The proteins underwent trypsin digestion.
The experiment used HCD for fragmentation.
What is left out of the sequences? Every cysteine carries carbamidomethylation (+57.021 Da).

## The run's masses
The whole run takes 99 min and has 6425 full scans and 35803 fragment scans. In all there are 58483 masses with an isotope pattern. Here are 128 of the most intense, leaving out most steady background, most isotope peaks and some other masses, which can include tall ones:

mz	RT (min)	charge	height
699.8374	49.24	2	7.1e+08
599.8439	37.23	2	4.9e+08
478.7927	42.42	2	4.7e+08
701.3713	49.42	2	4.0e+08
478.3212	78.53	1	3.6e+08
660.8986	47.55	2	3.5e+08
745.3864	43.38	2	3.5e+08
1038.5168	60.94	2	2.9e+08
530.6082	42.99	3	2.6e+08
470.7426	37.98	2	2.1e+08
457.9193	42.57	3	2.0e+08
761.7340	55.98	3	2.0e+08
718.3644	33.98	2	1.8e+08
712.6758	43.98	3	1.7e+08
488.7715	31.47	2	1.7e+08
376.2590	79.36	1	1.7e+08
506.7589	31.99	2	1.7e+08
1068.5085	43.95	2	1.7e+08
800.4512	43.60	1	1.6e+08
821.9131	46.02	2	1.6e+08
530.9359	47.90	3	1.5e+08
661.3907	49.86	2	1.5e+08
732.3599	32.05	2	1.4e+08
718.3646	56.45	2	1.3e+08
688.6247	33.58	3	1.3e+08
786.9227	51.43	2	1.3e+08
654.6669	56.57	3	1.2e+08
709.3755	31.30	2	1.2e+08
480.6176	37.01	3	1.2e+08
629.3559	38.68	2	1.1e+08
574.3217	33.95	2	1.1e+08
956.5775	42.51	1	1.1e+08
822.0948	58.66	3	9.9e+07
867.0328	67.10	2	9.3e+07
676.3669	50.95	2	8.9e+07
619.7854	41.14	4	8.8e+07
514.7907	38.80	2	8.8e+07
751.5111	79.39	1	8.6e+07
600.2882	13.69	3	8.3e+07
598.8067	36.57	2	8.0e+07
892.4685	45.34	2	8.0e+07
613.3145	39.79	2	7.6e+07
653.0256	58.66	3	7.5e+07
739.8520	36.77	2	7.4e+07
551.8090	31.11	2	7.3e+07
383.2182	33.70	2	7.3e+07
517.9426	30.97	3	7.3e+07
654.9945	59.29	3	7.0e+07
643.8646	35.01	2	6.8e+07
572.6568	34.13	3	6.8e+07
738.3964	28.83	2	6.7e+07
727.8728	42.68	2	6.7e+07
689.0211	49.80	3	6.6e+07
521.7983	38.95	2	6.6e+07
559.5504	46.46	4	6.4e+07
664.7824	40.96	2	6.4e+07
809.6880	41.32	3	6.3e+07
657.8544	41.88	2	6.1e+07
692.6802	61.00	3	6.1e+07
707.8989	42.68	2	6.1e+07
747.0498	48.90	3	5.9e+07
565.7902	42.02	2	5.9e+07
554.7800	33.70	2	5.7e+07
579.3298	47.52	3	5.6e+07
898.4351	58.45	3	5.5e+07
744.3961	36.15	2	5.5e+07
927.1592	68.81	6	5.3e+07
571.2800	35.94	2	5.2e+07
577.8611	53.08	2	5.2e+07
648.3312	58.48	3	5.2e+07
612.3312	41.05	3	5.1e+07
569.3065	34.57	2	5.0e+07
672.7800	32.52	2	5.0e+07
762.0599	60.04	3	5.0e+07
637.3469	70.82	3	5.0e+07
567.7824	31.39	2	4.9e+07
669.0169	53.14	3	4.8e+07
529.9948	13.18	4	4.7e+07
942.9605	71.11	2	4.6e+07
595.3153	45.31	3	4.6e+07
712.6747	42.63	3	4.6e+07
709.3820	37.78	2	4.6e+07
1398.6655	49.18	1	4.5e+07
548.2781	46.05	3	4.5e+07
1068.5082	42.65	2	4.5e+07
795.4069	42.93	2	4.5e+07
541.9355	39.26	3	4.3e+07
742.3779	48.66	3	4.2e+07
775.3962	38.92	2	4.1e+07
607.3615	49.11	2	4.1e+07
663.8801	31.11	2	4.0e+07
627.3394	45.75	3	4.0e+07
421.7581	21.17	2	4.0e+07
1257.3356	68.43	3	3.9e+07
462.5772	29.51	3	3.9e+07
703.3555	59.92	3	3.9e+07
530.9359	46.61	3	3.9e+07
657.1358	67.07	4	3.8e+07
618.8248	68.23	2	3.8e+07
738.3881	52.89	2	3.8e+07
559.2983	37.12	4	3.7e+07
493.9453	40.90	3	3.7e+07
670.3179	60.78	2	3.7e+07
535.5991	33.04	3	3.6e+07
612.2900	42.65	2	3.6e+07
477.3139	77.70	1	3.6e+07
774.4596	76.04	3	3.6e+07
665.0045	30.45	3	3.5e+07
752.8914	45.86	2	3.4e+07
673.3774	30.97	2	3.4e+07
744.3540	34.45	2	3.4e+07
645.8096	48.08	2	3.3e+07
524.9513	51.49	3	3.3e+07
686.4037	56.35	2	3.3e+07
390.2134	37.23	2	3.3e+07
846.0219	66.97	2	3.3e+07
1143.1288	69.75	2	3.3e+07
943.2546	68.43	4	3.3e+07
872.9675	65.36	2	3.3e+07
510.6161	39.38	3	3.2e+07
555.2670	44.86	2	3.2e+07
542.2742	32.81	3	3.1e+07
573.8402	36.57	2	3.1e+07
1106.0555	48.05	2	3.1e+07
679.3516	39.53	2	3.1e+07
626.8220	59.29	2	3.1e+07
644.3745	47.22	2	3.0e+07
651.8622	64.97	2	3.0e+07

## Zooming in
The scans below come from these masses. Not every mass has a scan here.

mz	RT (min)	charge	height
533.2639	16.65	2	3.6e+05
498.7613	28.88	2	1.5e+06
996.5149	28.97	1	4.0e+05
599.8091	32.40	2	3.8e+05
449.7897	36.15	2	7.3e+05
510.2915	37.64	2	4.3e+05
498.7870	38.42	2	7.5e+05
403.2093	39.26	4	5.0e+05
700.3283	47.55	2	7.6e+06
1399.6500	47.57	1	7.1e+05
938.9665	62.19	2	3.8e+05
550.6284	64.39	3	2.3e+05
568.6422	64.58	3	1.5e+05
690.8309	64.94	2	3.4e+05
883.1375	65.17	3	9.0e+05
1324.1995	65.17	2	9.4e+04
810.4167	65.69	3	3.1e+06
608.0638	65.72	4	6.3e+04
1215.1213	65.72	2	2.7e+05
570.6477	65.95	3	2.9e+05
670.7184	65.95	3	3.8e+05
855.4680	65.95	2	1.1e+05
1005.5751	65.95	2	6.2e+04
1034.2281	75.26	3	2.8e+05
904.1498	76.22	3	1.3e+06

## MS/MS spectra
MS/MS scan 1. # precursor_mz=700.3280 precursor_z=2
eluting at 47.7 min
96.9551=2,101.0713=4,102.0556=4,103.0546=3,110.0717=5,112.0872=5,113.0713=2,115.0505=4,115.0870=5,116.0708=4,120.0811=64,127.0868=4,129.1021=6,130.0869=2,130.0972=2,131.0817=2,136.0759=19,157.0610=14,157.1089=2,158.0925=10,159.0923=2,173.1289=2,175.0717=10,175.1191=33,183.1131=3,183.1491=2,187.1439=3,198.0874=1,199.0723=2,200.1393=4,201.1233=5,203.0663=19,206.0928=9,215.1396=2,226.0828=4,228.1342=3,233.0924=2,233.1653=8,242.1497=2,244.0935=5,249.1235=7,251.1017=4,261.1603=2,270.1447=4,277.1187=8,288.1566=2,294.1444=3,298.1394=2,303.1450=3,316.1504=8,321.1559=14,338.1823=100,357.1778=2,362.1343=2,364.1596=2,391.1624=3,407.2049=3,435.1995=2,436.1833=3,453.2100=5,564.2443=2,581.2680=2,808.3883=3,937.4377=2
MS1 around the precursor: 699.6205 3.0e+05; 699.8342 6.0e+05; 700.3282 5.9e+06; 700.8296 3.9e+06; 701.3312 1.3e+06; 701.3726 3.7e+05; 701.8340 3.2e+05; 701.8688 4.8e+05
Assigned peaks:
y1 +R 175.1191
y2 +Y 338.1823
y3 +N[Deamidated] 453.2100
y4 +Q 581.2680
y6 +NL 808.3883
y7 +E 937.4377
b2 +SD 203.0663
b3 +L 316.1504
y1-H2O 157.1089
y1-NH3 158.0925
y2-NH3 321.1559
y3-H2O 435.1995
y3-NH3 436.1833
y4-NH3 564.2443
b3-H2O 298.1394
a2 175.0717
a3 288.1566
internal NL-CO 200.1393
internal EN-H2O 226.0828
internal NL 228.1342
internal LF-CO 233.1653
internal LQ 242.1497
internal EN 244.0935
internal FE-CO 249.1235
internal LF 261.1603
internal FE 277.1187
internal ENL 357.1778
internal FEN 391.1624
Imm-Q 101.0713
Imm-E 102.0556
Imm-R-NH3 112.0872
Imm-F 120.0811
Imm-Y 136.0759
Candidate peptides:
1. SDLFENLQN[Deamidated]YR, probability 0.99

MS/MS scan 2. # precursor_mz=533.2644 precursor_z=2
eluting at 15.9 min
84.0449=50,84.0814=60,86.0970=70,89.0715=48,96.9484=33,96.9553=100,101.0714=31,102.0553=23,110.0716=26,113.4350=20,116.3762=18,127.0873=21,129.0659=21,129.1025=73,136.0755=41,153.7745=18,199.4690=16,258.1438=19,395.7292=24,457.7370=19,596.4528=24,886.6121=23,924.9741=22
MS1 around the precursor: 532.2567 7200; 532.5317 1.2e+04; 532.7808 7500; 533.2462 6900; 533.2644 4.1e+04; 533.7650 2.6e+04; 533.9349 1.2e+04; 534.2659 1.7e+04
Assigned peaks: nothing assigned
Candidate peptides: no confident match

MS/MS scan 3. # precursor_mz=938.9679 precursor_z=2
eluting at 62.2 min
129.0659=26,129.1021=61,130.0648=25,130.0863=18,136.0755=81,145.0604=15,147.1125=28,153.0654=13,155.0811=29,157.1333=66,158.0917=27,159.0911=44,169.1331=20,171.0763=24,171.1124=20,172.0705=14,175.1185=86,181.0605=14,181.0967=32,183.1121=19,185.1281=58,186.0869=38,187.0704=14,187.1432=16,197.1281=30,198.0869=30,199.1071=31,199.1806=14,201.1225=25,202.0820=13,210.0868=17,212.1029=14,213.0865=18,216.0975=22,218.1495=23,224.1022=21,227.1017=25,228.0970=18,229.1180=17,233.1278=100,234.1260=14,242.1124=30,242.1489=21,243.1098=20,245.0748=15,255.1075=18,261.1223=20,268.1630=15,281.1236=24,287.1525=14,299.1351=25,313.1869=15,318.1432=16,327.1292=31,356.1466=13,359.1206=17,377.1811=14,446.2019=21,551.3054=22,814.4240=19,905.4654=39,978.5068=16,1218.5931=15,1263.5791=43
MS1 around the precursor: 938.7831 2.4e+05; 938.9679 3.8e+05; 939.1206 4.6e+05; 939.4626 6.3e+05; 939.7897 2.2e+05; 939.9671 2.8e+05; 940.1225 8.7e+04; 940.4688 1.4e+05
Assigned peaks:
y1 +R 175.1185
y7 905.4654
y11 1263.5791
b2 +AL 185.1281
b4 +AG 313.1869
y1-NH3 158.0917
a2 157.1333
Candidate peptides:
1. ALAGSTIGGEDLLQNMMR, probability 0.90

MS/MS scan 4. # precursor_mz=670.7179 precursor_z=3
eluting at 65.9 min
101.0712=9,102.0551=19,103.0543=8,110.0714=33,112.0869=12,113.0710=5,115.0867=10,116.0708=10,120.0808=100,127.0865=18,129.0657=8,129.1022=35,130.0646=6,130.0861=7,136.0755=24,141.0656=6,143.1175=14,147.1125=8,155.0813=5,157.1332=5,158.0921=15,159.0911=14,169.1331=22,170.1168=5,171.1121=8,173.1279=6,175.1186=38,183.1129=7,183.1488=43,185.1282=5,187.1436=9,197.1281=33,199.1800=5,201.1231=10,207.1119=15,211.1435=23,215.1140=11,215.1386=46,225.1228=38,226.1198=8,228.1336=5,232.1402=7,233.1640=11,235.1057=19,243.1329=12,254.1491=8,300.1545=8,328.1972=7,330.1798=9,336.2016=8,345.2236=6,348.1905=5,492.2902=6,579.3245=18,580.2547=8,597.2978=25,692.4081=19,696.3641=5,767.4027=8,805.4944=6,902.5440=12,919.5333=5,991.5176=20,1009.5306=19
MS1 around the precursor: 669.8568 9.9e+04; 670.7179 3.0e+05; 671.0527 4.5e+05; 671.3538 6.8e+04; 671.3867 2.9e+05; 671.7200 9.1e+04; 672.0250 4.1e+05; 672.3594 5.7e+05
Assigned peaks:
y1 +R 175.1186
y2 +G 232.1402
y3 +I 345.2236
y4 +F 492.2902
y5 +S 579.3245
y6 +I 692.4081
y7 +I 805.4944
y8 +P 902.5440
b2 +EL 243.1329
b3 +G 300.1545
b9 1009.5306
y1-NH3 158.0921
y2-NH3 215.1140
y3-NH3 328.1972
b2-H2O 225.1228
b9-H2O 991.5176
a1 102.0551
a2 215.1386
internal LG-CO 143.1175
internal PV-CO 169.1331
internal LG 171.1121
internal IS-CO 173.1279
internal IS-H2O 183.1129
internal LP-CO 183.1488
internal PV 197.1281
internal IS 201.1231
internal SF-CO 207.1119
internal LP 211.1435
internal SF 235.1057
internal ISF-H2O 330.1798
internal ISF 348.1905
internal PVRED 597.2978
internal PVREDV 696.3641
Imm-R-NH3 112.0869
Imm-F 120.0808
Candidate peptides:
1. ELGLPVREDVPIISFIGR, probability 0.99

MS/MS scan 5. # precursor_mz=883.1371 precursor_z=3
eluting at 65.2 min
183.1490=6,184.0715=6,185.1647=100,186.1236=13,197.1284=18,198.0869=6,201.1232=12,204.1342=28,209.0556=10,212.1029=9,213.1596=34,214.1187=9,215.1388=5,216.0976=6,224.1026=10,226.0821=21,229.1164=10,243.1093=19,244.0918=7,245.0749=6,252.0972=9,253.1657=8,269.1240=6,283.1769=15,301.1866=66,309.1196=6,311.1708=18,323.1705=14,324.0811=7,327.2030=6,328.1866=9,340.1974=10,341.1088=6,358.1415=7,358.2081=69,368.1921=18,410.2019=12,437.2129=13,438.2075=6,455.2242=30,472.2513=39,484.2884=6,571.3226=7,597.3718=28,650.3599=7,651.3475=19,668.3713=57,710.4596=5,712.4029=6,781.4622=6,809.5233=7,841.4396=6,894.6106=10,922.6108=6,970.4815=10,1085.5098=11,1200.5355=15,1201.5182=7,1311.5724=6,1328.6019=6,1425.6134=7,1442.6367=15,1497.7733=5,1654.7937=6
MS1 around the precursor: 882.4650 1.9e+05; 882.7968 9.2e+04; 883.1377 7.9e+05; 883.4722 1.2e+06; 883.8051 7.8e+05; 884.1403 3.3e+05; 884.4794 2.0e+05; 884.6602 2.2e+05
Assigned peaks:
y2 +GK 204.1342
y3 +P 301.1866
y4 +G 358.2081
y5 +N 472.2513
y6 +V 571.3226
y7 +P 668.3713
y8 +I 781.4622
b2 +LV 213.1596
b3 +N 327.2030
b14 1654.7937
y2-H2O 186.1236
y3-H2O 283.1769
y4-H2O 340.1974
y5-NH3 455.2242
y7-NH3 651.3475
a2 185.1647
internal PV 197.1284
internal DL-CO 201.1232
internal GPG 212.1029
internal VN 214.1187
internal QD-CO 216.0976
internal DL 229.1164
internal NQ 243.1093
internal QD 244.0918
internal DE 245.0749
internal NGP 269.1240
internal PVN 311.1708
internal LVD 328.1866
internal PVNG 368.1921
internal RLVD 484.2884
Candidate peptides:
1. LVNQDDEEDLRLVDLVIPVNGPGK, probability 0.90

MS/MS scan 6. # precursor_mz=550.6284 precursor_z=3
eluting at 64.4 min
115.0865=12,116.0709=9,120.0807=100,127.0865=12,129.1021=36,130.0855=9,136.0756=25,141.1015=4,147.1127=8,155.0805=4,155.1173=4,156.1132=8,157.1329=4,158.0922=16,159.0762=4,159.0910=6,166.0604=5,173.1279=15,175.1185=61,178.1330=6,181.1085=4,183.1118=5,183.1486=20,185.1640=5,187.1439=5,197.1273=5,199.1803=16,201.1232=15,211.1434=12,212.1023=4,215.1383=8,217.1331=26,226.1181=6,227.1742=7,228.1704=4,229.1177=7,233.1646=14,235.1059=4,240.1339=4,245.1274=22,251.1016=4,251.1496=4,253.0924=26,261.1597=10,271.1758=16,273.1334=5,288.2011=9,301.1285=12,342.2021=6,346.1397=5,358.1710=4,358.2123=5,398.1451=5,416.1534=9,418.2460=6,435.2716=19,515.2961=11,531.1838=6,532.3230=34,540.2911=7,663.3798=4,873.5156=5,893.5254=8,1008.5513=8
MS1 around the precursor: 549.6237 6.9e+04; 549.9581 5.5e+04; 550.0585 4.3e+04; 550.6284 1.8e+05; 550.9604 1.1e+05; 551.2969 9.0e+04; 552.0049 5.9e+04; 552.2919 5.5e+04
Assigned peaks:
y1 +R 175.1185
y2 +L 288.2011
y3 +F 435.2716
y4 +P 532.3230
y7 +TFI 893.5254
y8 +D 1008.5513
b2 +IL 227.1742
b3 +D 342.2021
y1-NH3 158.0922
y2-NH3 271.1758
y3-NH3 418.2460
y4-NH3 515.2961
a2 199.1803
internal IP-CO 183.1486
internal LD-CO 201.1232
internal IP 211.1434
internal PF-CO 217.1331
internal LD 229.1177
internal FI-CO 233.1646
internal PF 245.1274
internal HD 253.0924
internal FI 261.1597
internal YH-CO 273.1334
internal YH 301.1285
internal FIP 358.2123
internal DYH 416.1534
internal DYHD 531.1838
Imm-F 120.0807
Imm-Y 136.0756
Candidate peptides:
1. ILDYHDTFIPFLR, probability 0.99

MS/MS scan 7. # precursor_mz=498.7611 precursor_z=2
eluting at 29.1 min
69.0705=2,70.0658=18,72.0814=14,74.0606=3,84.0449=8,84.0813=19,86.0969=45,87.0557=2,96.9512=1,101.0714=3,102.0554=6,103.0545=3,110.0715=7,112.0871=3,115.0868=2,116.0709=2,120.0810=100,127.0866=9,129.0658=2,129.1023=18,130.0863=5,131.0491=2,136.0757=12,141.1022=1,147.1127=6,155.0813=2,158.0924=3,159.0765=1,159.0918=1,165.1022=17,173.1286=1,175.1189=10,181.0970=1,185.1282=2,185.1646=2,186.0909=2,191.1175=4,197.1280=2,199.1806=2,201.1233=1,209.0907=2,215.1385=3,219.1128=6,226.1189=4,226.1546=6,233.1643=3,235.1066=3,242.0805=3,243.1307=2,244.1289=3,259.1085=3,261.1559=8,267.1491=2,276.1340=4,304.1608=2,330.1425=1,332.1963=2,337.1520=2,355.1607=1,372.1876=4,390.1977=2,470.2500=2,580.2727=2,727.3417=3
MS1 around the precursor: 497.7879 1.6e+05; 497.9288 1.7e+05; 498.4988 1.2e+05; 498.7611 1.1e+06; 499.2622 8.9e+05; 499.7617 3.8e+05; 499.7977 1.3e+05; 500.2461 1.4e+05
Assigned peaks:
y1 +K 147.1127
y2 +N 261.1559
y3 +E 390.1977
b2 +FQ 276.1340
y1-H2O 129.1023
y1-NH3 130.0863
y2-NH3 244.1289
y3-H2O 372.1876
b2-NH3 259.1085
b3-NH3 330.1425
internal AF-CO 191.1175
internal AF 219.1128
internal AFL 332.1963
Imm-E-H2O 84.0449
Imm-K-NH3 84.0813
Imm-L/I 86.0969
Imm-N 87.0557
Imm-Q 101.0714
Imm-E 102.0554
Imm-F 120.0810
Candidate peptides:
1. FQAFLENK, probability 0.95

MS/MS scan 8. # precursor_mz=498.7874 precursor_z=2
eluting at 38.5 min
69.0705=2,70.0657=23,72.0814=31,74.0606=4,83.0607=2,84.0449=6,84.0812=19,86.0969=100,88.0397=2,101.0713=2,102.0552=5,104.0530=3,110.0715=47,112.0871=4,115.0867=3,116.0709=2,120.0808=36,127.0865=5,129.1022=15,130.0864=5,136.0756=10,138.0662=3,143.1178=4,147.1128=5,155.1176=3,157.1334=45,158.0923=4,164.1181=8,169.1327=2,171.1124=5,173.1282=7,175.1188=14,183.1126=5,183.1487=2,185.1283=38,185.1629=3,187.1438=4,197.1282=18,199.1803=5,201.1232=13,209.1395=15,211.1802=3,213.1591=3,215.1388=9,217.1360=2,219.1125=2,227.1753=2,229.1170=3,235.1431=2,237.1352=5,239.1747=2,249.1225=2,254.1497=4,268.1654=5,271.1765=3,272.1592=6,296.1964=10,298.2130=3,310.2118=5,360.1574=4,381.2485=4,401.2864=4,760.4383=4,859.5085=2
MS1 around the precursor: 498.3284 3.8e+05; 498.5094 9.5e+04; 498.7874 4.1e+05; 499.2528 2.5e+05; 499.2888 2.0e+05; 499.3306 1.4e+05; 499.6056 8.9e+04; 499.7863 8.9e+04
Assigned peaks:
y1 +R 175.1188
y3 +LL 401.2864
y6 +MLD 760.4383
y7 +V 859.5085
b2 +HV 237.1352
y1-NH3 158.0923
y2-NH3 271.1765
a2 209.1395
internal MLD 360.1574
Imm-V 72.0814
Imm-L/I 86.0969
Imm-D 88.0397
Imm-M 104.0530
Imm-H 110.0715
Imm-R-NH3 112.0871
Candidate peptides:
1. HVMLDLLR, probability 0.90

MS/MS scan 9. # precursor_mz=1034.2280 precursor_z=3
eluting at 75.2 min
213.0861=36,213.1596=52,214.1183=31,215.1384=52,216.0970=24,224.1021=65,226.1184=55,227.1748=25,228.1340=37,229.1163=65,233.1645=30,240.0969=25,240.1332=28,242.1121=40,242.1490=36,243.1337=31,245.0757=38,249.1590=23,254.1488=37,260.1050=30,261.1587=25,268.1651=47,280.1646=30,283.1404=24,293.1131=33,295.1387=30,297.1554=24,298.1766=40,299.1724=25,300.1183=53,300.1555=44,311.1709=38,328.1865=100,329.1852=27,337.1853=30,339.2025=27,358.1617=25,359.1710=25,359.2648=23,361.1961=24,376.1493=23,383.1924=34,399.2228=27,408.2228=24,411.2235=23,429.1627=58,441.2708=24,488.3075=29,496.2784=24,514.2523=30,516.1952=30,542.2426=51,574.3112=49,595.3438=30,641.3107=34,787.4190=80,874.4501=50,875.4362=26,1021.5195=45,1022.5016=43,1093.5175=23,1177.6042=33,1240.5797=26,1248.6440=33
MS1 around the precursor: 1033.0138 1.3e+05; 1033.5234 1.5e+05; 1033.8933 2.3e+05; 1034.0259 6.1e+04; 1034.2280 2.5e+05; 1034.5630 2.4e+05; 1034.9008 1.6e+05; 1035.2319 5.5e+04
Assigned peaks:
y3 +LVK 359.2648
y4 +E 488.3075
y7 +PSD 787.4190
y8 +S 874.4501
y9 +F 1021.5195
y11 +GV 1177.6042
y12 +A 1248.6440
b2 +IV 213.1596
b3 +D 328.1865
b4 +L 441.2708
b6-H2O 595.3438
internal GPS-H2O 224.1021
internal AGV 228.1340
internal GPS 242.1121
internal ALG 242.1490
internal LGP 268.1651
internal PSI-H2O 280.1646
internal PSI 298.1766
internal PSD 300.1183
internal DLA 300.1555
internal ALGP 339.2025
internal DEL 358.1617
internal VDLA 399.2228
internal PSDE 429.1627
internal PSDEL 542.2426
internal PSDELV 641.3107
Candidate peptides:
1. IVDLATLTGACVVALGPSIAGVFSPSDELVK with an M+1 precursor, probability 0.90

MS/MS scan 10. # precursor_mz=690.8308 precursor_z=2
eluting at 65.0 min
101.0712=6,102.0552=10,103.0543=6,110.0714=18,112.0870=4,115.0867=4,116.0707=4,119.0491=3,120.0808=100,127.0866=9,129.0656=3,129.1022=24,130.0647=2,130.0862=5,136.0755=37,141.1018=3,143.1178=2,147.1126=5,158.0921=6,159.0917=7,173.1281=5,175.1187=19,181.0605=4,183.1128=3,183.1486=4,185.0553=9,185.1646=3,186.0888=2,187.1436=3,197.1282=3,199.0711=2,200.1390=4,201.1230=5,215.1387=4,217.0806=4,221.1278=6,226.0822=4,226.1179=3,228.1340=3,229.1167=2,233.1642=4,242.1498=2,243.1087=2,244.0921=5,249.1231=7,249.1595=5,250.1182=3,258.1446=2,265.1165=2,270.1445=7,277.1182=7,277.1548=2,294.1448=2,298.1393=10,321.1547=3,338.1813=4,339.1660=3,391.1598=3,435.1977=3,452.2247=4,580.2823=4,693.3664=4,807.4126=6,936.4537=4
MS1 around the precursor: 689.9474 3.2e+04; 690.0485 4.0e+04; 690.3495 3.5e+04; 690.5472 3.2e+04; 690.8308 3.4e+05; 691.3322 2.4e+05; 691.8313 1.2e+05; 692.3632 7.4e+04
Assigned peaks:
y1 +R 175.1187
y2 +Y 338.1813
y3 +N 452.2247
y4 +Q 580.2823
y5 +L 693.3664
y6 +N 807.4126
y7 +E 936.4537
b2 +SD[Dehydrated] 185.0553
b3 +L 298.1393
y1-NH3 158.0921
y2-NH3 321.1547
y3-NH3 435.1977
a3 270.1445
internal NL-CO 200.1390
internal EN-H2O 226.0822
internal NL 228.1340
internal LQ 242.1498
internal QN 243.1087
internal EN 244.0921
internal FE-CO 249.1231
internal FE 277.1182
internal FEN 391.1598
Imm-Q 101.0712
Imm-E 102.0552
Imm-R-NH3 112.0870
Imm-F 120.0808
Imm-Y 136.0755
Candidate peptides:
1. SD[Dehydrated]LFENLQNYR, probability 0.65
2. S[Dehydrated]DLFENLQNYR, probability 0.25

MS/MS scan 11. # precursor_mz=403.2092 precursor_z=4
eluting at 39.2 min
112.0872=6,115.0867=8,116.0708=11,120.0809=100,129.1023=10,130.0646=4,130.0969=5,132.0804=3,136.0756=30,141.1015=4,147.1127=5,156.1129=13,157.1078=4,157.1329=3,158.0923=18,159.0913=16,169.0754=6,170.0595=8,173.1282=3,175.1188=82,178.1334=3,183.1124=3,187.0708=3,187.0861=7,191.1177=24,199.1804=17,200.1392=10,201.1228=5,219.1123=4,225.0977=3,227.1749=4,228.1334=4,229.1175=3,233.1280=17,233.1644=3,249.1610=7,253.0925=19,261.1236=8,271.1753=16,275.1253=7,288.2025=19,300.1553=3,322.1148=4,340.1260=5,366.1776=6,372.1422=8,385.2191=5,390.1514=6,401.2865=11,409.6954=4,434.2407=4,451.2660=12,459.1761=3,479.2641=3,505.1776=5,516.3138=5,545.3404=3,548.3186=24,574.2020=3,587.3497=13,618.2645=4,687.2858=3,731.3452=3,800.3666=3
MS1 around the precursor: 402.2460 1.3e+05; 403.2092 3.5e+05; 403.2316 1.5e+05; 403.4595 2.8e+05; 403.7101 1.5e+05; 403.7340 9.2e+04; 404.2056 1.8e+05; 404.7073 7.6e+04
Assigned peaks:
y1 +R 175.1188
y2 +L 288.2025
y3 +Y 451.2660
y4 +P 548.3186
b2 +LL 227.1749
b4 +DH 479.2641
b6 +HD 731.3452
b6²⁺ 366.1776
b7²⁺ +S 409.6954
y1-H2O 157.1078
y1-NH3 158.0923
y2-NH3 271.1753
y3-NH3 434.2407
b7-H2O 800.3666
a2 199.1804
internal HDS-H2O 322.1148
internal HDS 340.1260
internal DHH 390.1514
internal DHHD 505.1776
Imm-R-NH3 112.0872
Imm-Y 136.0756
Candidate peptides:
1. LLDHHDSIMPYLR, probability 0.90
2. ILDHHDSLMPYLR, probability 0.10

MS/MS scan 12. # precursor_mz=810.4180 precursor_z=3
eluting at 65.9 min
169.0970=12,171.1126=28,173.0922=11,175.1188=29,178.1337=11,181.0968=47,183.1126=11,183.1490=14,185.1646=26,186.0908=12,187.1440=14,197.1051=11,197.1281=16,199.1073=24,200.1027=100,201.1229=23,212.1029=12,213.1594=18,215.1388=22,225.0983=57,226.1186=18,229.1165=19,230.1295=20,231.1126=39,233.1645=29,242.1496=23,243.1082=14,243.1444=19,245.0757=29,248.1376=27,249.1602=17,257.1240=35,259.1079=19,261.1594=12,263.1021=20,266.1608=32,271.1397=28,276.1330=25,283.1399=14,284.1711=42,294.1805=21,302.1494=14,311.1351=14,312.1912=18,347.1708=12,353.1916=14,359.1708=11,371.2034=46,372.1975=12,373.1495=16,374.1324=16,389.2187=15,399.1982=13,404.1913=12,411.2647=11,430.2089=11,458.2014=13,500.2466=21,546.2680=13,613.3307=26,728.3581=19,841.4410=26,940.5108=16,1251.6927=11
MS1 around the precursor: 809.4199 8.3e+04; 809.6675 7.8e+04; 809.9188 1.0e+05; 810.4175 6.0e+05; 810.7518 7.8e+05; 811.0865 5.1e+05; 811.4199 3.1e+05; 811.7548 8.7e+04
Assigned peaks:
y2 +HK 284.1711
y3 +S 371.2034
y4 +E 500.2466
y5 +L 613.3307
y6 +D 728.3581
y7 +L 841.4410
y8 +V 940.5108
y11 +PTL 1251.6927
b3 +AAG 200.1027
b4 +A 271.1397
b5 +Q 399.1982
b6 +F 546.2680
y2-H2O 266.1608
y3-H2O 353.1916
a4 243.1444
internal GAQ 257.1240
internal PTL-H2O 294.1805
internal PTL 312.1912
internal AQF 347.1708
internal QFI 389.2187
internal GAQF 404.1913
Candidate peptides:
1. AAGAQFIQFDEPTLVLDLESHK, probability 0.99

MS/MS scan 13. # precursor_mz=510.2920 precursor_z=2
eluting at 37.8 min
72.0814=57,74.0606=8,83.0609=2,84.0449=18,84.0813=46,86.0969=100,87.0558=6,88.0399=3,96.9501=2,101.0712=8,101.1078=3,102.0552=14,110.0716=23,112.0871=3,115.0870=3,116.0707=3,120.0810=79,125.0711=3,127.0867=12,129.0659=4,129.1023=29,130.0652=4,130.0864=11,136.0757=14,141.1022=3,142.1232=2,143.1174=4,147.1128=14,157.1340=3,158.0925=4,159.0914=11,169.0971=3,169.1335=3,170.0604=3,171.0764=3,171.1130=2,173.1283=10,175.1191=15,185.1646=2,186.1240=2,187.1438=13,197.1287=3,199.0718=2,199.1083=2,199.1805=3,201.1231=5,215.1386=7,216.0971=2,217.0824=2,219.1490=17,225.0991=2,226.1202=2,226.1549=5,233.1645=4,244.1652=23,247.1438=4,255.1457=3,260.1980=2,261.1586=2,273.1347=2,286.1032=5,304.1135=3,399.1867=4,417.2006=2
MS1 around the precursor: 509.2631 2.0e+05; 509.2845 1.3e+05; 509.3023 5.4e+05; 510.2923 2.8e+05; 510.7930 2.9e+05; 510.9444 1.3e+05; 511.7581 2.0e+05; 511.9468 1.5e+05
Assigned peaks:
y1 +K 147.1128
y2 +P 244.1652
b2 +VF 247.1438
y1-H2O 129.1023
y1-NH3 130.0864
y2-H2O 226.1549
a2 219.1490
internal SL-CO 173.1283
internal IT-CO 187.1438
internal IT-H2O 197.1287
internal TD-H2O 199.0718
internal SL 201.1231
internal IT 215.1386
internal TD 217.0824
internal FI-CO 233.1645
internal FI 261.1586
internal TDS-H2O 286.1032
internal TDS 304.1135
internal ITDS 417.2006
Imm-V 72.0814
Imm-T 74.0606
Imm-K-NH3 84.0813
Imm-L/I 86.0969
Imm-D 88.0399
Imm-K 101.1078
Imm-F 120.0810
Candidate peptides:
1. VFITDSLPK, probability 0.70
2. VFLTDSLPK, probability 0.05

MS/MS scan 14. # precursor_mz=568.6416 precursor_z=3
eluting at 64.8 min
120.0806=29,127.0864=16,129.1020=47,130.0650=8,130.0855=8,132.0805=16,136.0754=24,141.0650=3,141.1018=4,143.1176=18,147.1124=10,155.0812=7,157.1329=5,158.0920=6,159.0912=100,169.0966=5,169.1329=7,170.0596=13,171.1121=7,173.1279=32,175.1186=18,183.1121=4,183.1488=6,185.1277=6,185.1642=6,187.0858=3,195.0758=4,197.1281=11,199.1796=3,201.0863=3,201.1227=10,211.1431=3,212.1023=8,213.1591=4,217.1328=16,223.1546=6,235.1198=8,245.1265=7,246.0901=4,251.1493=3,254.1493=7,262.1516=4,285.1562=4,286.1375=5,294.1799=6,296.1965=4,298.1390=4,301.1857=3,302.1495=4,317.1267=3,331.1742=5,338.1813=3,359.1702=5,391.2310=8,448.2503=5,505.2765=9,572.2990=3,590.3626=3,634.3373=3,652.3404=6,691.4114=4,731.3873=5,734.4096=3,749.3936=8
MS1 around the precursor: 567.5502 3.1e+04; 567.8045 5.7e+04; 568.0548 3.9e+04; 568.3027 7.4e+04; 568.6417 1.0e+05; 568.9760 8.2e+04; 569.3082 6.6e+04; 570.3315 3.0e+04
Assigned peaks: nothing assigned
Candidate peptides: no confident match

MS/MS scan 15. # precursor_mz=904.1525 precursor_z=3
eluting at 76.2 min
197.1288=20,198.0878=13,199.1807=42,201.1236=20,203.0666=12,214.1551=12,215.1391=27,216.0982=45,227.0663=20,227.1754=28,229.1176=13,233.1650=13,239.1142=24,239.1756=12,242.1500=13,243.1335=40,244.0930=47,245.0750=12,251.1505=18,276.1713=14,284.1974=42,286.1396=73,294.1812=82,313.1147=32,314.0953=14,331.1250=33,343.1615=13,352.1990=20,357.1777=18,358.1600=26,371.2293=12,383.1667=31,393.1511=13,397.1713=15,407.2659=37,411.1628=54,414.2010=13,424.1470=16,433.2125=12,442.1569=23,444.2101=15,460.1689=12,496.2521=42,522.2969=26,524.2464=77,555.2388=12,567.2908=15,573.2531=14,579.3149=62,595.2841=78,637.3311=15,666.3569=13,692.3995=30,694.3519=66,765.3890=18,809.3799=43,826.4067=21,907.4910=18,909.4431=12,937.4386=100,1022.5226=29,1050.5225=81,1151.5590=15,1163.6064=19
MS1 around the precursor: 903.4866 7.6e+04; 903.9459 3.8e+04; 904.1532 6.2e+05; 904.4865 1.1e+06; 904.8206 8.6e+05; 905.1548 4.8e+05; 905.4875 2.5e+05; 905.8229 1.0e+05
Assigned peaks:
y2 +FK 294.1812
y3 +L 407.2659
y4 +D 522.2969
y5 +G 579.3149
y6 +I 692.3995
y8 +SQ 907.4910
y9 +D 1022.5226
y10 +E 1151.5590
b4 411.1628
b5 +L 524.2464
b6 +A 595.2841
b7 +V 694.3519
b8 +D 809.3799
b9 +Q 937.4386
b10 +L 1050.5225
b11 +I 1163.6064
y2-H2O 276.1713
b4-H2O 393.1511
a4 383.1667
a5 496.2521
a6 567.2908
a7 666.3569
a9 909.4431
internal SQ-H2O 198.0878
internal LI-CO 199.1807
internal DL-CO 201.1236
internal DS 203.0666
internal QL-CO 214.1551
internal LE-CO 215.1391
internal SQ 216.0982
internal ED-H2O 227.0663
internal LI 227.1754
internal DL 229.1176
internal TH 239.1142
internal QL 242.1500
internal LE 243.1335
internal DQ 244.0930
internal ED 245.0750
internal HL 251.1505
internal LAV 284.1974
internal AVD 286.1396
internal DSQ-H2O 313.1147
internal DSQ 331.1250
internal VDQ 343.1615
internal THL 352.1990
internal DQL 357.1777
internal LED 358.1600
internal AVDQ 414.2010
internal DSQI 444.2101
internal EDSQ 460.1689
Candidate peptides:
1. GDTHLAVDQLILGILEDSQIGDLFK, probability 0.99

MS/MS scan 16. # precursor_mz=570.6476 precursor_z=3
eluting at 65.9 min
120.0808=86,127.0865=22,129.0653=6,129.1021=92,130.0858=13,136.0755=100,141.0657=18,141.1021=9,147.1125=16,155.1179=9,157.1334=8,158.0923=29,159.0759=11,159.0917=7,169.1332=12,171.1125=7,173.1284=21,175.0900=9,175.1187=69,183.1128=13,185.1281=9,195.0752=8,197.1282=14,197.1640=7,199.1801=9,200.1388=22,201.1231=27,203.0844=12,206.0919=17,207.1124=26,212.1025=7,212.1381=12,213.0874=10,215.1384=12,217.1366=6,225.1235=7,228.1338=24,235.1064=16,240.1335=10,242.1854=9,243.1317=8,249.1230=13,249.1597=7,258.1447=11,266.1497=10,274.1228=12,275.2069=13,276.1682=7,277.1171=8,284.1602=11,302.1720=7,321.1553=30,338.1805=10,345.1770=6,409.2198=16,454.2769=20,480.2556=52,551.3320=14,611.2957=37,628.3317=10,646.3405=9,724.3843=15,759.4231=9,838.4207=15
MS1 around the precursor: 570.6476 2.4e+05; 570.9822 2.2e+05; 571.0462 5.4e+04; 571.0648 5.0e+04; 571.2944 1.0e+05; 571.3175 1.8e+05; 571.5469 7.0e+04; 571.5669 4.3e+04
Assigned peaks:
y1 +R 175.1187
y2 +Y 338.1805
y3 +A 409.2198
y4 +A 480.2556
y5 +M 611.2957
y6 +L 724.3843
y7 +N 838.4207
b2 +KE 258.1447
b3 +S 345.1770
b6 +LTS 646.3405
b7 +L 759.4231
y1-NH3 158.0923
y2-NH3 321.1553
b2-H2O 240.1335
b6-H2O 628.3317
internal MAA 274.1228
internal SLT-H2O 284.1602
internal SLT 302.1720
Imm-Y 136.0755
Candidate peptides:
1. KESLTSLLNLMAAYR, probability 0.99

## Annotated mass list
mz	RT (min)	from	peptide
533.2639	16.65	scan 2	unassigned
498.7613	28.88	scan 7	FQAFLENK
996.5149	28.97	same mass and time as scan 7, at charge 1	FQAFLENK
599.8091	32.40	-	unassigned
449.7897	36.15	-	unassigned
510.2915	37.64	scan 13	VFITDSLPK (uncertain)
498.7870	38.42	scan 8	HVMLDLLR
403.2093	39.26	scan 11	LLDHHDSIMPYLR
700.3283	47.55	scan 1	SDLFENLQN[Deamidated]YR
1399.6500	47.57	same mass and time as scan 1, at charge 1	SDLFENLQN[Deamidated]YR
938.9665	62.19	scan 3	ALAGSTIGGEDLLQNMMR
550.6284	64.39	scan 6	ILDYHDTFIPFLR
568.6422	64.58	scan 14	unassigned
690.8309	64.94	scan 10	SD[Dehydrated]LFENLQNYR (site uncertain)
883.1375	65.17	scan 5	LVNQDDEEDLRLVDLVIPVNGPGK
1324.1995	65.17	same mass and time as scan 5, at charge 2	LVNQDDEEDLRLVDLVIPVNGPGK
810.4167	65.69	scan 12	AAGAQFIQFDEPTLVLDLESHK
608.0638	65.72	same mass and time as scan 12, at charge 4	AAGAQFIQFDEPTLVLDLESHK
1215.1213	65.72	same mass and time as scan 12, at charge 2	AAGAQFIQFDEPTLVLDLESHK
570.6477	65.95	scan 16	KESLTSLLNLMAAYR
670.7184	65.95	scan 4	ELGLPVREDVPIISFIGR
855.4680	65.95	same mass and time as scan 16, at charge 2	KESLTSLLNLMAAYR
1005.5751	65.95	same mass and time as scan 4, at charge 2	ELGLPVREDVPIISFIGR
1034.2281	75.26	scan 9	IVDLATLTGACVVALGPSIAGVFSPSDELVK with an M+1 precursor
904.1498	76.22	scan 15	GDTHLAVDQLILGILEDSQIGDLFK